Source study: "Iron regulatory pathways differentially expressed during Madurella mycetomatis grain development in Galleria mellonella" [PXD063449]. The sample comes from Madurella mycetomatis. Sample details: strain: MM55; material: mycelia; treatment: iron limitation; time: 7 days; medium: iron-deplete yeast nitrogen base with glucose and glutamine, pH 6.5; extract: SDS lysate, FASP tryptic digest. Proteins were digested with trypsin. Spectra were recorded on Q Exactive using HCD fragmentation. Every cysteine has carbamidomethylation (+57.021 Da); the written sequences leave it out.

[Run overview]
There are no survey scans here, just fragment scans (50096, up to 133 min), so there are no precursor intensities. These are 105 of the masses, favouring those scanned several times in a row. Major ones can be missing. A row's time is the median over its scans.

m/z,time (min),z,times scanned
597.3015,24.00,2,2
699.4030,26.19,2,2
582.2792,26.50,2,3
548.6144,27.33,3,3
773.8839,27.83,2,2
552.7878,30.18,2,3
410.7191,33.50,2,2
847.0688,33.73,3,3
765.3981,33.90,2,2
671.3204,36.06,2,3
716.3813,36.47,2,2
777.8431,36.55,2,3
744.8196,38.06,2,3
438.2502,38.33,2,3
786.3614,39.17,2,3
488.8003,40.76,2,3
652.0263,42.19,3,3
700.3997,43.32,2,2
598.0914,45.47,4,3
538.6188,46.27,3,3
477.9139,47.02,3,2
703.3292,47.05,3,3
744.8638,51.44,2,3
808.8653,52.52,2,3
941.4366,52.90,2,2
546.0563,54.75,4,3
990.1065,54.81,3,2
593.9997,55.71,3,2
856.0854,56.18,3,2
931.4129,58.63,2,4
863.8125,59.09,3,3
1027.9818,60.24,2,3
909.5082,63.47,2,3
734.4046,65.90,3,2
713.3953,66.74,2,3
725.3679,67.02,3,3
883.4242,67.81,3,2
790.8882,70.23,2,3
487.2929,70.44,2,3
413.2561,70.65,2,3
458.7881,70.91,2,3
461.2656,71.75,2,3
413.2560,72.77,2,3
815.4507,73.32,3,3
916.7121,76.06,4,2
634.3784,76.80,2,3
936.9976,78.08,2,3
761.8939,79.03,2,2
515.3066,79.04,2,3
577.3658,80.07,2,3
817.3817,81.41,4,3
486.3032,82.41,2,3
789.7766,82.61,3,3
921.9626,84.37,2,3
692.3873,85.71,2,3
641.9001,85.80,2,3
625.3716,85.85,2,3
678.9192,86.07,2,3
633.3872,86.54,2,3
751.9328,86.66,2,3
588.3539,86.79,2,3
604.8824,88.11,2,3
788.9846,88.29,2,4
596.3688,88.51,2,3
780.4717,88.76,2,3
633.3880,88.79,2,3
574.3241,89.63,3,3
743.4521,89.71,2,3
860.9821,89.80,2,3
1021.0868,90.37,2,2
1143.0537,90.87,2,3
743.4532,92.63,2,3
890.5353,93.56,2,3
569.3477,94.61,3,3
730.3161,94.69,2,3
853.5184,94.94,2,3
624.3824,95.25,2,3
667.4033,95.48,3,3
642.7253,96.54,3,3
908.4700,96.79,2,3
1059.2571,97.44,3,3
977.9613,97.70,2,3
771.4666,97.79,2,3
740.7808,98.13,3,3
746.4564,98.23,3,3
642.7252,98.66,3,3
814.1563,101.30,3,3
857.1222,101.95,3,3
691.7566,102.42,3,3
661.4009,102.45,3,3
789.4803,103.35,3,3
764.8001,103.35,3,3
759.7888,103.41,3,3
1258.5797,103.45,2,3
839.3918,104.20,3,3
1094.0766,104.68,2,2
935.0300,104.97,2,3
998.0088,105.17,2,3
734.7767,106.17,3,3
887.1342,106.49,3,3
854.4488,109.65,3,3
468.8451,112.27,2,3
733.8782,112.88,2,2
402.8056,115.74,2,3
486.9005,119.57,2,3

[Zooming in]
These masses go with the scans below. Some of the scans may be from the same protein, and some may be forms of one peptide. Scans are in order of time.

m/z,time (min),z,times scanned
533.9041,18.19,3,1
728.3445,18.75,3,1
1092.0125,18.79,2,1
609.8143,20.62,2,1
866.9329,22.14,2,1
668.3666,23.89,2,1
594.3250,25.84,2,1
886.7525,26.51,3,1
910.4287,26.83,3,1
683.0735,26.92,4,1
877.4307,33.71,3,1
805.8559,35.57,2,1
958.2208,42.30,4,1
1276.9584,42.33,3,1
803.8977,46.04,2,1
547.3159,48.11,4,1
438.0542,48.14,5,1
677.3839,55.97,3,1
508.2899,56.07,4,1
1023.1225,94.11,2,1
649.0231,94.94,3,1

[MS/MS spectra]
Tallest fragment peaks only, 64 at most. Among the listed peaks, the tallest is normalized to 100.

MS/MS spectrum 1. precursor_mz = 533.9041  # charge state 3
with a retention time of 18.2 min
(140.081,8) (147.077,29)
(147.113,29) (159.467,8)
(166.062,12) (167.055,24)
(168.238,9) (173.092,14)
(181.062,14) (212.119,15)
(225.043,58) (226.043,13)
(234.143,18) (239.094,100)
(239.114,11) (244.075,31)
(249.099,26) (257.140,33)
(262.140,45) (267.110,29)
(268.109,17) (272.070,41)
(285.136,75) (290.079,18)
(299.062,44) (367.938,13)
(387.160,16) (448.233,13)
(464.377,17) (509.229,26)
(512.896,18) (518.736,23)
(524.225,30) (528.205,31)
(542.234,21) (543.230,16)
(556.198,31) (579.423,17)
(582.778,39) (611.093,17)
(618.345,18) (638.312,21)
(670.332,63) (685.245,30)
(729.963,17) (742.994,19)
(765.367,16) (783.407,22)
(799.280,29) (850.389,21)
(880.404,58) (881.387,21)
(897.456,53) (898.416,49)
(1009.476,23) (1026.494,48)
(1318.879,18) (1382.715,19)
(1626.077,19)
Peak annotations:
670.33,y5
897.46,y7
1026.49,y8
262.14,y2
272.07,b2-H2O
556.20,b4-H2O
524.23,int(HRDD)
685.25,b5-H2O
799.28,b6-H2O
147.11,y1
1009.48,y8-NH3
783.41,y6
290.08,b2
387.16,int(RDD)
Rank 1: ECFHENLHRDDK
Confidence in the match: 0.99

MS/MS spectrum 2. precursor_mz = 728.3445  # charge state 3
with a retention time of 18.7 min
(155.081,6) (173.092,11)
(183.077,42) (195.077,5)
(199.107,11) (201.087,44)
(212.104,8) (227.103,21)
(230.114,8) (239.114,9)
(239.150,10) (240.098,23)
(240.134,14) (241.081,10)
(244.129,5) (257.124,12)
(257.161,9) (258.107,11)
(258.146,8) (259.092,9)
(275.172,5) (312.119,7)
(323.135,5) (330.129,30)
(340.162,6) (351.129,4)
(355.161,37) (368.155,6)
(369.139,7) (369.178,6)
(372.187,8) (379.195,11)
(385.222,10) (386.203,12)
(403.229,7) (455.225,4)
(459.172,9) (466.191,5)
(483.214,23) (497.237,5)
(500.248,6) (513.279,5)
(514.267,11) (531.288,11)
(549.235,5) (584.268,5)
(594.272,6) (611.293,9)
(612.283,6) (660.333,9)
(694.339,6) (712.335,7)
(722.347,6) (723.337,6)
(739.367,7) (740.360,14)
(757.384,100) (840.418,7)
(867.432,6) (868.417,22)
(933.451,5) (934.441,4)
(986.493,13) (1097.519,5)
Peak annotations:
757.38,y6
201.09,b2
183.08,b2-H2O
355.16,int(PEQ)
330.13,b3
240.10,int(EQ-H2O)
868.42,y7-NH3
227.10,int(PE)
740.36,y6-NH3
986.49,y8
386.20,y3-NH3
257.12,int(QQ)
531.29,y4
514.27,y4-NH3
258.11,int(EQ)
199.11,int(PE-CO)
173.09,a2
379.20,y6++
385.22,y3-H2O
241.08,int(EE-H2O)
459.17,b4
257.16,y2-H2O
660.33,y5
259.09,int(EE)
212.10,int(QT-H2O)
230.11,int(QT)
258.15,y2-NH3
312.12,b3-H2O
739.37,y6-H2O
403.23,y3
867.43,y7-H2O
722.35,parent-H2O+++
1097.52,y9-NH3
584.27,int(PEQQT)
275.17,y2
513.28,y4-H2O
455.23,int(QTQP)
Rank 1: [Acetyl]-SAEEQKPEQQTQPEQQQK
Confidence in the match: 0.99

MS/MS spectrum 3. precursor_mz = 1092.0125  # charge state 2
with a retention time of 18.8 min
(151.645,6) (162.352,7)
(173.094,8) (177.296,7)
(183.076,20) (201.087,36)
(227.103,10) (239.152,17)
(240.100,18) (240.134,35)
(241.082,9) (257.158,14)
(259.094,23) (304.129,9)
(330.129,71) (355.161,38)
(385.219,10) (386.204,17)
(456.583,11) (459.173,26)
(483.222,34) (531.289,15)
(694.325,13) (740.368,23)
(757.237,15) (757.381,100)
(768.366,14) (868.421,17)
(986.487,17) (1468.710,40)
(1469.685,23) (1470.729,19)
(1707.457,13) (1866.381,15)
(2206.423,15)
The same neutral mass as scan 2, in a different charge state and at about the same time. Recurring here: that scan's b2, b3, b4, y4, y6 and y8.
Peak annotations:
757.38,y6
330.13,b3
1468.71,y12
355.16,int(PEQ)
201.09,b2
483.22,int(PEQQ)
459.17,b4
259.09,int(EE)
740.37,y6-NH3
183.08,b2-H2O
868.42,y7-NH3
986.49,y8
386.20,y3-NH3
531.29,y4
385.22,y3-H2O
227.10,int(PE)
241.08,int(EE-H2O)
173.09,a2
Rank 1: [Acetyl]-SAEEQKPEQQTQPEQQQK
Confidence in the match: 0.90

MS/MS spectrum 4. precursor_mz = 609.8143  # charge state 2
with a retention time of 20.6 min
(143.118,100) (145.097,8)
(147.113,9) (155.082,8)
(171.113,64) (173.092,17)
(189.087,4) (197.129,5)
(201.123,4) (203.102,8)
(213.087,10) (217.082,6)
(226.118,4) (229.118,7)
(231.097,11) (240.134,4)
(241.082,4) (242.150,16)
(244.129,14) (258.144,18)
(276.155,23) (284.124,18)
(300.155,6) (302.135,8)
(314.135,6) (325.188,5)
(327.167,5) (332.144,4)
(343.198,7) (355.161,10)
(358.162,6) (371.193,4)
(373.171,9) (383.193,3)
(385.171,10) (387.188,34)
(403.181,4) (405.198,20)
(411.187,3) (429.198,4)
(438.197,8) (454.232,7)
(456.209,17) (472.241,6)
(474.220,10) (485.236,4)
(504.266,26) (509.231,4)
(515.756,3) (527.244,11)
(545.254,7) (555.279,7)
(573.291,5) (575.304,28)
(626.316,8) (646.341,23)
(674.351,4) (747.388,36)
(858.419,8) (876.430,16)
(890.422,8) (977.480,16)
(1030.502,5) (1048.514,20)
Peak annotations:
143.12,a2
171.11,b2
747.39,y7
387.19,y3-H2O
575.30,y5
504.27,y4
646.34,y6
276.16,y2
405.20,y3
1048.51,y10
284.12,int(ATE-H2O)
258.14,y2-H2O
173.09,int(AT)
876.43,y8
977.48,y9
242.15,b3
244.13,int(TAA)
231.10,int(TE)
213.09,int(TE-H2O)
373.17,int(ETAA)
147.11,y1
145.10,int(AT-CO)
626.32,b7-H2O
203.10,int(TE-CO)
858.42,y8-H2O
302.14,int(ATE)
155.08,int(AT-H2O)
343.20,b4
229.12,int(VE)
454.23,b5-H2O
555.28,b6-H2O
472.24,b5
300.16,int(AVE)
314.14,int(TET-H2O)
358.16,int(VEE)
1030.50,y10-H2O
325.19,b4-H2O
573.29,b6
403.18,int(ATET)
226.12,int(TAA-H2O)
332.14,int(TET)
429.20,int(AVEE)
201.12,int(VE-CO)
371.19,int(AAVE)
515.76,y10-H2O++
Rank 1: AVATETAAVEEK
Confidence in the match: 0.99

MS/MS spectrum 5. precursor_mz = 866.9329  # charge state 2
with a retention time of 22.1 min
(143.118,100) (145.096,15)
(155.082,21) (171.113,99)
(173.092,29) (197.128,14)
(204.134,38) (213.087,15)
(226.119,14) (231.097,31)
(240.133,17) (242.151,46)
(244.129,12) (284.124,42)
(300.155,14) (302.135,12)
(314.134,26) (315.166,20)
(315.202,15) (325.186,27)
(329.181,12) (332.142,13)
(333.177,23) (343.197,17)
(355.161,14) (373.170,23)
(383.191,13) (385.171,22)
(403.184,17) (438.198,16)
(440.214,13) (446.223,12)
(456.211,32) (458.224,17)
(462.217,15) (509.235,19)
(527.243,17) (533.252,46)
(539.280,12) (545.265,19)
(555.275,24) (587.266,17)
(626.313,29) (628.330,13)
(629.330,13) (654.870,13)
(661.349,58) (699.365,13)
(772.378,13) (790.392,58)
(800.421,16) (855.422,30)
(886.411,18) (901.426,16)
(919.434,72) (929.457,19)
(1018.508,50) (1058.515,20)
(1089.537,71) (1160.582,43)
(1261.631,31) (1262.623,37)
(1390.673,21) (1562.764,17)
Compared with scan 4, this peptide measures about 514.24 Da heavier. Shared peaks include scan 4's b2, b3 and b4. Moved by the same mass: that scan's y1 to 661.35 (y6 here), y2 to 790.39 (y7 here), y3 to 919.43 (y8 here), y4 to 1018.51 (y9 here), y5 to 1089.54 (y10 here).
Peak annotations:
143.12,a2
171.11,b2
919.43,y8
1089.54,y10
790.39,y7
661.35,y6
1018.51,y9
242.15,b3
533.25,y5
1160.58,y11
284.12,int(ATE-H2O)
204.13,y2
1261.63,y12
231.10,int(TE)
173.09,int(AT)
626.31,b7-H2O
325.19,b4-H2O
314.13,int(TET-H2O)
555.28,b6-H2O
373.17,int(ETAA)
333.18,y3
1390.67,y13
155.08,int(AT-H2O)
315.17,y3-H2O
545.27,y10++
343.20,b4
403.18,int(ATET)
458.22,int(EEKA)
1562.76,y15
901.43,y8-H2O
145.10,int(AT-CO)
315.20,a4
213.09,int(TE-H2O)
462.22,y4
226.12,int(TAA-H2O)
300.16,int(AVE)
772.38,y7-H2O
332.14,int(TET)
244.13,int(TAA)
329.18,int(EKA)
302.14,int(ATE)
Rank 1: AVATETAAVEEKAEEGK
Confidence in the match: 0.99

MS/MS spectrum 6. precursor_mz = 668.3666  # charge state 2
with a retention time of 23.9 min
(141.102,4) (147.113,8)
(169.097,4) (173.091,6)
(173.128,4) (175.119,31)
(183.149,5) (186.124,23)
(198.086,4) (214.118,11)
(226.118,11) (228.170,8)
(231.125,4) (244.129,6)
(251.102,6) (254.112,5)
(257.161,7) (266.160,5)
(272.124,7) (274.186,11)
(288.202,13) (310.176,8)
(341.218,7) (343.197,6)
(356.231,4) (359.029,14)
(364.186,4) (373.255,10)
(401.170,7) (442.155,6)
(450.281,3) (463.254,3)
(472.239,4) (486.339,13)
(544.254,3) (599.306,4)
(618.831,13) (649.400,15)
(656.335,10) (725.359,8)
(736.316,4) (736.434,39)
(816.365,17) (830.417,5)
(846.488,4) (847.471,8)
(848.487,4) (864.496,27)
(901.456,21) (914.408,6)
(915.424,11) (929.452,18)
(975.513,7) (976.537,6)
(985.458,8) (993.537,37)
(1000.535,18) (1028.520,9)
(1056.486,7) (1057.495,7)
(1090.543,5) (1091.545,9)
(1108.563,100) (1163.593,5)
Peak annotations:
1108.56,y9
736.43,y6
993.54,y8
175.12,y1
864.50,y7
649.40,y5
486.34,y4
618.83,y10++
274.19,y2
373.26,y3
847.47,y7-NH3
228.17,b2
257.16,y2-NH3
343.20,b3
244.13,int(KD)
251.10,int(SY)
1090.54,y9-H2O
364.19,int(SYI)
846.49,y7-H2O
356.23,y3-NH3
472.24,b4
463.25,int(SYIV)
Rank 1: VKDEQSYIVVR
Confidence in the match: 0.99

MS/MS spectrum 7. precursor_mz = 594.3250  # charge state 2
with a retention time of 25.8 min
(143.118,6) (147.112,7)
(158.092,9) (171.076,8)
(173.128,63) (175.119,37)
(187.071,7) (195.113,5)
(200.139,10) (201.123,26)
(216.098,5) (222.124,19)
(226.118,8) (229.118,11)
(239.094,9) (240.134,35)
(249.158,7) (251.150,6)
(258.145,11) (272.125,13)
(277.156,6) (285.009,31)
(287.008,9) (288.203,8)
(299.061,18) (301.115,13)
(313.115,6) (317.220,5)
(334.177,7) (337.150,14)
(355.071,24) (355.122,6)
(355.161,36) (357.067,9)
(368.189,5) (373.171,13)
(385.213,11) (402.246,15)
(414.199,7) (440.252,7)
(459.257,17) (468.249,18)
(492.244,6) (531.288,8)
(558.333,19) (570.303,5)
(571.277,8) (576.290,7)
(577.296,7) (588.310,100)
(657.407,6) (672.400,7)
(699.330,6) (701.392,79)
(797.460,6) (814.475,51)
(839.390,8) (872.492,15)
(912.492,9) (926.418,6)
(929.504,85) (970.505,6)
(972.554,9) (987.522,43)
Peak annotations:
588.31,y5
929.50,y8
701.39,y6
814.48,y7
175.12,y1
355.16,b3-H2O
240.13,b2-H2O
201.12,int(DL-CO)
468.25,b4-H2O
402.25,y3
373.17,b3
301.12,int(GEN)
229.12,int(DL)
258.15,b2
158.09,y1-NH3
531.29,y4
288.20,y2
414.20,int(LGEN)
187.07,int(GE)
570.30,y5-H2O
Rank 1: EKDLLGENIR as its M+1 isotope
Confidence in the match: 0.99

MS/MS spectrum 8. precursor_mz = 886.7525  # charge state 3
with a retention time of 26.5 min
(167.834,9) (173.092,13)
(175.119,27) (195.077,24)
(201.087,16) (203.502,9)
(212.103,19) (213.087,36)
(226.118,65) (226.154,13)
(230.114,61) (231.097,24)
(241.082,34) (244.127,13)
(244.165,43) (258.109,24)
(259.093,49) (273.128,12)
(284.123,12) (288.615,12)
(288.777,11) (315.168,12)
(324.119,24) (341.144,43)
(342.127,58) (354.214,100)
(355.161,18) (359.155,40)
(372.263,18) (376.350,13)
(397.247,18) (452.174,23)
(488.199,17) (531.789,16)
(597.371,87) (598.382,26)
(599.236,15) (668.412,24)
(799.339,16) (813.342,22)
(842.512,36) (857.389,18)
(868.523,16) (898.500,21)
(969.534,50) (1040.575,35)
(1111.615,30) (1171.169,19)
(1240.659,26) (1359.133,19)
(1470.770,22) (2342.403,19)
Peak annotations:
354.21,int(PQK)
597.37,y5
226.12,int(TAA-H2O)
342.13,b3-H2O
969.53,y9
259.09,b2
244.17,y2
341.14,int(ETQ-H2O)
359.16,int(ETQ)
1040.58,y10
241.08,b2-H2O
1111.62,y11
1240.66,y12
231.10,a2
668.41,y6
898.50,y8
372.26,y3
488.20,b4
599.24,b5-H2O
244.13,int(TAA)
226.15,y2-H2O
315.17,int(TAAA)
Rank 1: EETQETAAAEETQEAAAETAPQKPK
Confidence in the match: 0.90

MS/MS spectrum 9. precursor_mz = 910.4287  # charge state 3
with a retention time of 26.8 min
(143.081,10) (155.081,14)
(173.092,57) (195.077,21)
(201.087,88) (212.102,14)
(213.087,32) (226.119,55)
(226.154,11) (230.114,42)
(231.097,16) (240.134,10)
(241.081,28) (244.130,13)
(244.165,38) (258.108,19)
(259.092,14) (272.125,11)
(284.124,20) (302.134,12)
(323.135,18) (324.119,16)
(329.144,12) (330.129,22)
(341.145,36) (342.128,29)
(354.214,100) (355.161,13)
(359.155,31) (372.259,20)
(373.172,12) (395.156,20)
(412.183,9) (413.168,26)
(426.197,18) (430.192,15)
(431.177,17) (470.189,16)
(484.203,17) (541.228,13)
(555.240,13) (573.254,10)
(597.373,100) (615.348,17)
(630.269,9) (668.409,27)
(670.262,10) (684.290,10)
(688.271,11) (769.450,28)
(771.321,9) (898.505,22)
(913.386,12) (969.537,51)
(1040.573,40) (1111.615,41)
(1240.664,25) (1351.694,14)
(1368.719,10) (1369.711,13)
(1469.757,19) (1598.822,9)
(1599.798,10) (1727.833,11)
Relative to scan 8, this peptide measures about 71.03 Da heavier. Shared peaks include that scan's y3, y5, y6, y8, y9, y10, y11 and y12. Moved by the same mass: scan 8's b2 to 330.13 (b3 here).
Peak annotations:
597.37,y5
354.21,int(PQK)
201.09,b2
173.09,a2
226.12,int(PQ)
969.54,y9
230.11,int(TQ)
1111.62,y11
1040.57,y10
244.17,y2
341.15,int(ETQ-H2O)
213.09,int(ET-H2O)
359.16,int(ETQ)
241.08,int(EE-H2O)
769.45,y7
668.41,y6
413.17,b4-H2O
1240.66,y12
898.51,y8
330.13,b3
372.26,y3
258.11,int(QE)
1469.76,y14
431.18,b4
231.10,int(ET)
430.19,int(QETA)
1351.69,y13-NH3
259.09,int(EE)
212.10,int(TQ-H2O)
244.13,int(TAA)
1369.71,y13 iso1
541.23,b5-H2O
329.14,int(QEA)
913.39,b9-H2O
302.13,a3
373.17,int(ETAA)
272.13,int(AAE)
1727.83,y16
226.15,y2-H2O
688.27,b6
670.26,b6-H2O
143.08,int(AA)
1368.72,y13
771.32,b7-H2O
1598.82,y15
Rank 1: AEETQETAAAEETQEAAAETAPQKPK
Confidence in the match: 0.99

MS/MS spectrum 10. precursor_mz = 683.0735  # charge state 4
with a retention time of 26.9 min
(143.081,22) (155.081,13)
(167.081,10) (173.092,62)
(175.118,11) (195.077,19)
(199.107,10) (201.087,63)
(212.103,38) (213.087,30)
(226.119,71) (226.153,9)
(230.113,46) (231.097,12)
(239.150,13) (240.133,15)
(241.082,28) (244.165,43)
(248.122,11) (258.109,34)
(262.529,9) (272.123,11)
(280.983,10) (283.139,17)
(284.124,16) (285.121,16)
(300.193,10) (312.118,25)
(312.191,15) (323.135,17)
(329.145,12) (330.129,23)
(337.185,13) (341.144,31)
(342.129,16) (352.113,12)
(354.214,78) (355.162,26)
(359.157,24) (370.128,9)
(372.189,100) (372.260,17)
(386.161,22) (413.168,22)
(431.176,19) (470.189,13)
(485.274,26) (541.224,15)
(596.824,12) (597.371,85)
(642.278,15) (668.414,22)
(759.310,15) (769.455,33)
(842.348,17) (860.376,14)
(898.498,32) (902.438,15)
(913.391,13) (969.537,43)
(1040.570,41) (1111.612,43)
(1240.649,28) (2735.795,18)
The same neutral mass as scan 9, at another charge and at about the same time. Recurring here: that scan's y5, y6, y7, y8, y9, y10, y11 and y12.
Peak annotations:
597.37,y5
354.21,int(PQK)
226.12,int(PQ)
201.09,b2
173.09,a2
230.11,int(TQ)
969.54,y9
244.17,y2
1111.61,y11
1040.57,y10
212.10,int(TQ-H2O)
258.11,int(QE)
769.46,y7
898.50,y8
341.14,int(ETQ-H2O)
213.09,int(ET-H2O)
1240.65,y12
485.27,y9++
312.12,b3-H2O
359.16,int(ETQ)
330.13,b3
668.41,y6
143.08,int(AA)
413.17,b4-H2O
431.18,b4
372.26,y3
842.35,b8-H2O
541.22,b5-H2O
913.39,b9-H2O
329.15,int(QEA)
231.10,int(ET)
272.12,int(AAE)
226.15,y2-H2O
Rank 1: AEETQETAAAEETQEAAAETAPQKPK
Confidence in the match: 0.99

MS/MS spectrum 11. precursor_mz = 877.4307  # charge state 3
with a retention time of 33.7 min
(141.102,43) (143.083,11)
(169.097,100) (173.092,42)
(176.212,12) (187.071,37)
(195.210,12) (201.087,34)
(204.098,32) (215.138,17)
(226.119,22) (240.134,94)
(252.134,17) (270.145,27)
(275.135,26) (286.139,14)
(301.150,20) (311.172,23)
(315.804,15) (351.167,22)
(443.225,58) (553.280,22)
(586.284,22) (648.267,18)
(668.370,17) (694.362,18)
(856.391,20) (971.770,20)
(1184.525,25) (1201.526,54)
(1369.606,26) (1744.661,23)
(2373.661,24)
Peak annotations:
240.13,int(PAA)
443.23,y5
1201.53,b12
173.09,a2
187.07,y2-NH3
201.09,b2
204.10,y2
270.15,int(PAT)
275.14,y3
311.17,int(PAAA)
586.28,b6
301.15,int(TAQ)
252.13,int(PAT-H2O)
Rank 1: AEEGKAGSLDDQPATTTTITAQPAAAN as its M+1 isotope
Confidence in the match: 0.90

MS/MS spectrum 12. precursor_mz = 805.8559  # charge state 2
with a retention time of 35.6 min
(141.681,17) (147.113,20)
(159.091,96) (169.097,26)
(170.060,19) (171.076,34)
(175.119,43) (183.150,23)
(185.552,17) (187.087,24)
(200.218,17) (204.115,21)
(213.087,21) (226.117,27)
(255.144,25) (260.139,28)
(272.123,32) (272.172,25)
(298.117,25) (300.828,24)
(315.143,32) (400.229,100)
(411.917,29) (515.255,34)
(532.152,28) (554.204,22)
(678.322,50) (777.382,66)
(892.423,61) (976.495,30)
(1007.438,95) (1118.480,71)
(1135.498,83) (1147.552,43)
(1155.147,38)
Peak annotations:
400.23,y3
159.09,immonium W
1007.44,y8
1135.50,y9
1118.48,y9-NH3
777.38,y6
892.42,y7
678.32,y5
175.12,y1
515.26,y4
171.08,b2-H2O
272.12,b3-H2O
315.14,int(WQ)
226.12,int(QP)
255.14,y2-NH3
272.17,y2
Rank 1: STTWQDDVYDQPR
Confidence in the match: 0.99

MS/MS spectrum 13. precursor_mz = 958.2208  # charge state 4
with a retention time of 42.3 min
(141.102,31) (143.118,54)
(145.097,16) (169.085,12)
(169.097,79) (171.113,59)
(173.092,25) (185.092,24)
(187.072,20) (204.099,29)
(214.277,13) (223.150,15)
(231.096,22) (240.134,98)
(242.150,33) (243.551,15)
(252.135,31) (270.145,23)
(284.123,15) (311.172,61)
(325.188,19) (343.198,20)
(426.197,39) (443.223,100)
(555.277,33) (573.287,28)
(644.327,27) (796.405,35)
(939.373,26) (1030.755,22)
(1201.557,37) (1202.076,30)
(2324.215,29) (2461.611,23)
Peak annotations:
443.22,y5
240.13,int(PAA)
169.10,int(PA)
311.17,int(PAAA)
171.11,b2
143.12,a2
426.20,y5-NH3
242.15,b3
555.28,b6-H2O
141.10,int(PA-CO)
252.14,int(PAT-H2O)
204.10,y2
573.29,b6
644.33,b7
173.09,int(AT)
270.15,int(PAT)
231.10,int(TE)
343.20,b4
187.07,y2-NH3
325.19,b4-H2O
145.10,int(AT-CO)
Rank 1: AVATETAAVEEKAEEGKAGSLDDQPATTTTITAQPAAAN as its M+1 isotope
Confidence in the match: 0.55

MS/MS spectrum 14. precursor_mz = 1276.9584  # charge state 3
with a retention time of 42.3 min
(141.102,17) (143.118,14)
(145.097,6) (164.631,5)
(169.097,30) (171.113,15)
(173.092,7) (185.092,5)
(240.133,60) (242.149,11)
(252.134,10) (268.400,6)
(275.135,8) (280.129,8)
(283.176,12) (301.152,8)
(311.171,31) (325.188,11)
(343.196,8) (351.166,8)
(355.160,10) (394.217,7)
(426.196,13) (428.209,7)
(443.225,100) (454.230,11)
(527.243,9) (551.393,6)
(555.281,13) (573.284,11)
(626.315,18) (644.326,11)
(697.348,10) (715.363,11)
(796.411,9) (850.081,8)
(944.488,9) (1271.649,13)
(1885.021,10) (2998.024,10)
Relative to scan 5, this peptide measures about 2096.00 Da heavier. The peaks in common include that scan's b2, b3 and b4.
Peak annotations:
443.23,y5
240.13,int(PAA)
311.17,int(PAAA)
169.10,int(PA)
626.32,b7-H2O
141.10,int(PA-CO)
171.11,b2
143.12,a2
555.28,b6-H2O
426.20,y5-NH3
1271.65,b13
715.36,b8
573.28,b6
454.23,b5-H2O
242.15,b3
644.33,b7
325.19,b4-H2O
697.35,b8-H2O
796.41,b9-H2O
301.15,int(TAQ)
275.14,y3
343.20,b4
173.09,int(AT)
145.10,int(AT-CO)
Rank 1: AVATETAAVEEKAEEGKAGSLDDQPATTTTITAQPAAAN
Confidence in the match: 0.60

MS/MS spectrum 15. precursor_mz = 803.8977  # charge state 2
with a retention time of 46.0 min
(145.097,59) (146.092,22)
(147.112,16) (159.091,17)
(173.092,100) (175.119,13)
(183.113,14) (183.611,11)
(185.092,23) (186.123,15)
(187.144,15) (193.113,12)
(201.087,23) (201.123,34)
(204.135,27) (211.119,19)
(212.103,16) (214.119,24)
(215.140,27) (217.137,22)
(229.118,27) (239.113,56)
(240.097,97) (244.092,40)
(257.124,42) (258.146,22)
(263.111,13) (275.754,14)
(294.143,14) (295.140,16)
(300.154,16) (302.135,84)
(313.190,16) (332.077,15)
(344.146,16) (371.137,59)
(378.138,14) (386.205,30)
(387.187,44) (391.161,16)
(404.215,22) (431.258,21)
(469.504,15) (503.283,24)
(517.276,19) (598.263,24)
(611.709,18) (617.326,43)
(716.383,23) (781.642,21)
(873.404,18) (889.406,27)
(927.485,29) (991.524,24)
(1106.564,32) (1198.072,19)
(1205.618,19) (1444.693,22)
Peak annotations:
240.10,b2-NH3
371.14,b3-NH3
239.11,b2-H2O
387.19,y3-NH3
617.33,y5
257.12,b2
244.09,int(DAG)
1106.56,y10
386.21,y3-H2O
503.28,y4
991.52,y9
598.26,b5-H2O
716.38,y6
404.22,y3
258.15,y2-H2O
873.40,b8-H2O
300.15,int(IDA)
391.16,int(DAGF)
147.11,y1
Rank 1: QQMIDAGFVNVQEK
Confidence in the match: 0.99

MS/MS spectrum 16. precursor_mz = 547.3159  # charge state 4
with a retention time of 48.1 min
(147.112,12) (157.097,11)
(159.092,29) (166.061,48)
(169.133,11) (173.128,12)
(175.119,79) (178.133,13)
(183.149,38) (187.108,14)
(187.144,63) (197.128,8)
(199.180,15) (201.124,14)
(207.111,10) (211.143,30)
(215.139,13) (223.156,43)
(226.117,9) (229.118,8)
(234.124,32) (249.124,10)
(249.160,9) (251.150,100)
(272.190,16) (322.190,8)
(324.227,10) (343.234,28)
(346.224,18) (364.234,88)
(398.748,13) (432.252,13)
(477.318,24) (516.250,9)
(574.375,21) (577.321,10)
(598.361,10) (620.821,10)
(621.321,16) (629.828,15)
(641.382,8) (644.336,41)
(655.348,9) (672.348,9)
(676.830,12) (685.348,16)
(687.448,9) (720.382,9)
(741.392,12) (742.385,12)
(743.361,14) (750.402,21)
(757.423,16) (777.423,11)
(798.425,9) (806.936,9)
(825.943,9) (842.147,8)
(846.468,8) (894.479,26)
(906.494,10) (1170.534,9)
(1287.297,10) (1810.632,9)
Peak annotations:
251.15,b2
364.23,b3
175.12,y1
223.16,a2
183.15,int(IP-CO)
211.14,int(IP)
477.32,b4
574.38,b5
750.40,y12++
346.22,b3-H2O
685.35,y11-NH3++
272.19,y4++
629.83,y10++
201.12,int(DL-CO)
398.75,y6-H2O++
741.39,y12-H2O++
324.23,int(LIP)
620.82,y10-H2O++
687.45,b6
798.43,y13-NH3++
806.94,y13++
229.12,int(DL)
846.47,y14-H2O++
Rank 1: IHLIPLLQAEEDRDLVRR
Confidence in the match: 0.90

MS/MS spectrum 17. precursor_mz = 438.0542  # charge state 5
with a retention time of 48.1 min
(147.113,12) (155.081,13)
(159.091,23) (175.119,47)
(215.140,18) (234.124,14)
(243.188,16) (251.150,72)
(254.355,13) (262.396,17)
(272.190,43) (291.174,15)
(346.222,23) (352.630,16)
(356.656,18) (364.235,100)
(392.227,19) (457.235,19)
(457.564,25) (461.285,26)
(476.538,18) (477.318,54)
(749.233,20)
The same neutral mass as scan 16, in a different charge state and at about the same time. Recurring here: scan 16's b2, b3, b4, y1 and y4++.
Peak annotations:
364.24,b3
251.15,b2
477.32,b4
175.12,y1
272.19,y4++
461.29,int(HLIP)
346.22,b3-H2O
Rank 1: IHLIPLLQAEEDRDLVRR
Confidence in the match: 0.90

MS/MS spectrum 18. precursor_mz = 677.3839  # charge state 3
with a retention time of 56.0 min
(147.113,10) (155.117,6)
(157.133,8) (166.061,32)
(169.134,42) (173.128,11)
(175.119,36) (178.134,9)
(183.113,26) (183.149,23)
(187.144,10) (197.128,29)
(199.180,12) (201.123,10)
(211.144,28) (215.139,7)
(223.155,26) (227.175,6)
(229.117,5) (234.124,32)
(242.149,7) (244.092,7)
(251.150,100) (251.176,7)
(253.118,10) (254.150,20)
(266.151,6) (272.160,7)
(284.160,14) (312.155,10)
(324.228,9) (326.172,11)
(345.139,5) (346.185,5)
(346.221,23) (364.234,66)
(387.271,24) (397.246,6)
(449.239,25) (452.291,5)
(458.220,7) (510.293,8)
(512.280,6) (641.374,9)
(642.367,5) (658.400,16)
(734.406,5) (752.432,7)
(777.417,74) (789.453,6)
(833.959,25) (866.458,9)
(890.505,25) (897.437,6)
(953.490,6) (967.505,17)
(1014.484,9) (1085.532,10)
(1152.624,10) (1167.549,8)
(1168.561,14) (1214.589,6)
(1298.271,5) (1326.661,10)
Relative to scan 16, the neutral mass is about 156.10 Da lighter. The peaks in common include scan 16's b2, b3 and y1.
Peak annotations:
251.15,b2
777.42,y13++
364.23,b3
175.12,y1
211.14,int(IP)
223.16,a2
833.96,y14++
890.51,y15++
387.27,y3
346.22,b3-H2O
183.15,int(IP-CO)
658.40,y5
199.18,int(LI-CO)
201.12,int(DL-CO)
1326.66,y11-NH3
1014.48,y8-NH3
324.23,int(LIP)
641.37,y5-NH3
242.15,int(LQ)
227.18,int(LI)
229.12,int(DL)
Rank 1: IHLIPLLQAEEDRDLVR
Confidence in the match: 0.90

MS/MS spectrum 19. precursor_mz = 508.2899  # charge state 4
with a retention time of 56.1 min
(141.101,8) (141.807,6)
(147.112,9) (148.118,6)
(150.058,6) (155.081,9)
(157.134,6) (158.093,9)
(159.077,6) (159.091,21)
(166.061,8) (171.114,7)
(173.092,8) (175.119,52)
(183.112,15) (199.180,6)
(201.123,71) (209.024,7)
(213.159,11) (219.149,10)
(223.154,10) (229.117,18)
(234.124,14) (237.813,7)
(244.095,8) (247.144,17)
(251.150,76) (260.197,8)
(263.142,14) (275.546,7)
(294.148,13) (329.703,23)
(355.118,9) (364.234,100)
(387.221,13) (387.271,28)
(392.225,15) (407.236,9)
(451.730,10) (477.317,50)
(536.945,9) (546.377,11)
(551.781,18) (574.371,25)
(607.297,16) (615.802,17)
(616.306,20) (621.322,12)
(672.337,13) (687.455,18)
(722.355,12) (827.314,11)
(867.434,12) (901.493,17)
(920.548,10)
Same neutral mass as scan 18, in a different charge state and at about the same time. Shared peaks include that scan's b2, b3, y1 and y3.
Peak annotations:
364.23,b3
251.15,b2
201.12,int(DL-CO)
175.12,y1
477.32,b4
387.27,y3
574.37,b5
329.70,y5++
616.31,y10++ iso1
551.78,y9++
229.12,int(DL)
687.46,b6
615.80,y10++
607.30,y10-NH3++
387.22,y6++
213.16,int(LV)
546.38,a5
223.15,a2
158.09,y1-NH3
Rank 1: IHLIPLLQAEEDRDLVR
Confidence in the match: 0.99

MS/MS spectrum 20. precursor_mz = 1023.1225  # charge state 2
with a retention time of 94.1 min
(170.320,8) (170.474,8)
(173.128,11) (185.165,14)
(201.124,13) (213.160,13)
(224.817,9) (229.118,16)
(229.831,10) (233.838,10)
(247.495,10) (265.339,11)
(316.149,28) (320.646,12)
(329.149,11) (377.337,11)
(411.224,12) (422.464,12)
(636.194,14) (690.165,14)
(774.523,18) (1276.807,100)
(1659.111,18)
Peak annotations:
1276.81,y12
316.15,int(SID)
185.17,a2
213.16,b2
Rank 1: IVSIDLQPISPLPGIITLR
Confidence in the match: 0.60

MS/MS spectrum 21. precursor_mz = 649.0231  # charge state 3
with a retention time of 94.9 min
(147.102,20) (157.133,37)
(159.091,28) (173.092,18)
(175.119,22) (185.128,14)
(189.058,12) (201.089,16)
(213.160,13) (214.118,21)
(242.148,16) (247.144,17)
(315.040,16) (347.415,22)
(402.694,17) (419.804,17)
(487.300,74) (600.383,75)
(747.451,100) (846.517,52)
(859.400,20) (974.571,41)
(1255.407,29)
Peak annotations:
747.45,y6
600.38,y5
487.30,y4
846.52,y7
974.57,y8
157.13,a2
159.09,immonium W
175.12,y1
214.12,int(VN)
173.09,int(TA)
247.14,int(VF)
242.15,b3
201.09,int(AE)
185.13,b2
213.16,int(LV)
Rank 1: ALGWTAEELQVFLVNVR
Confidence in the match: 0.99

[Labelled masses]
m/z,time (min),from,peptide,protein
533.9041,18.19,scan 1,ECFHENLHRDDK,Endosomal protein P24B (A0A175W7J0)
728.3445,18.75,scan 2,[Acetyl]-SAEEQKPEQQTQPEQQQK,Uncharacterized protein (A0A175W3P7)
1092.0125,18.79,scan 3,[Acetyl]-SAEEQKPEQQTQPEQQQK,Uncharacterized protein (A0A175W3P7)
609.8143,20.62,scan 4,AVATETAAVEEK,Uncharacterized protein (A0A175W3P7)
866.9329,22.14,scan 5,AVATETAAVEEKAEEGK,Uncharacterized protein (A0A175W3P7)
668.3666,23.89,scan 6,VKDEQSYIVVR,Endosomal protein P24B (A0A175W7J0)
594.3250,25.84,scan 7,EKDLLGENIR as its M+1 isotope,NADH dehydrogenase [ubiquinone] 1 alpha subcomplex subunit 13 (A0A175W995)
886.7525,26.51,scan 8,EETQETAAAEETQEAAAETAPQKPK,Uncharacterized protein (A0A175W3P7)
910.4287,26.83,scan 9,AEETQETAAAEETQEAAAETAPQKPK,Uncharacterized protein (A0A175W3P7)
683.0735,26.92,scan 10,AEETQETAAAEETQEAAAETAPQKPK,Uncharacterized protein (A0A175W3P7)
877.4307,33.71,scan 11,AEEGKAGSLDDQPATTTTITAQPAAAN as its M+1 isotope,Uncharacterized protein (A0A175W3P7)
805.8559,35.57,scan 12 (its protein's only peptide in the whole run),STTWQDDVYDQPR,Protein YSC84 (A0A150ASW2) (rests on one peptide)
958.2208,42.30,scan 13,AVATETAAVEEKAEEGKAGSLDDQPATTTTITAQPAAAN as its M+1 isotope (uncertain),"Uncharacterized protein (A0A175W3P7), if the peptide is right"
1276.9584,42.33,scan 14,AVATETAAVEEKAEEGKAGSLDDQPATTTTITAQPAAAN (uncertain),"Uncharacterized protein (A0A175W3P7), if the peptide is right"
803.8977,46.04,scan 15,QQMIDAGFVNVQEK,Phosphoethanolamine N-methyltransferase 1 (A0A175W4D2)
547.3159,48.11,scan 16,IHLIPLLQAEEDRDLVRR,NADH dehydrogenase [ubiquinone] 1 alpha subcomplex subunit 13 (A0A175W995)
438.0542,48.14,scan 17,IHLIPLLQAEEDRDLVRR,NADH dehydrogenase [ubiquinone] 1 alpha subcomplex subunit 13 (A0A175W995)
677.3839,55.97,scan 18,IHLIPLLQAEEDRDLVR,NADH dehydrogenase [ubiquinone] 1 alpha subcomplex subunit 13 (A0A175W995)
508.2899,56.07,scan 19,IHLIPLLQAEEDRDLVR,NADH dehydrogenase [ubiquinone] 1 alpha subcomplex subunit 13 (A0A175W995)
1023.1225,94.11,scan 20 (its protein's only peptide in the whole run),IVSIDLQPISPLPGIITLR (uncertain),"Putative tRNA (cytidine(32)/guanosine(34)-2'-O)-methyltransferase (A0A175W001), if the peptide is right (rests on one peptide)"
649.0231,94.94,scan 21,ALGWTAEELQVFLVNVR,Phosphoethanolamine N-methyltransferase 1 (A0A175W4D2)

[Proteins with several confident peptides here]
- Scans 1 and 6: 2 peptides of Endosomal protein P24B (MMYC01_203002, A0A175W7J0). These scans cover residues 33-44 and 147-157 of its 204 residues.
- Scans 2, 3, 4, 5, 8, 9, 10 and 11: 6 peptides of Uncharacterized protein (MMYC01_205501, A0A175W3P7). These scans cover residues 2-45 and 81-119 of its 119 residues. Scans 13 and 14 may belong here too.
- Scans 7, 16, 17, 18 and 19: 3 peptides of NADH dehydrogenase [ubiquinone] 1 alpha subcomplex subunit 13 (MMYC01_204471, A0A175W995). These scans cover residues 65-82 and 90-99 of its 121 residues.
- Scans 15 and 21: 2 peptides of Phosphoethanolamine N-methyltransferase 1 (MMYC01_205283, A0A175W4D2). These scans cover residues 245-258 and 299-315 of its 338 residues.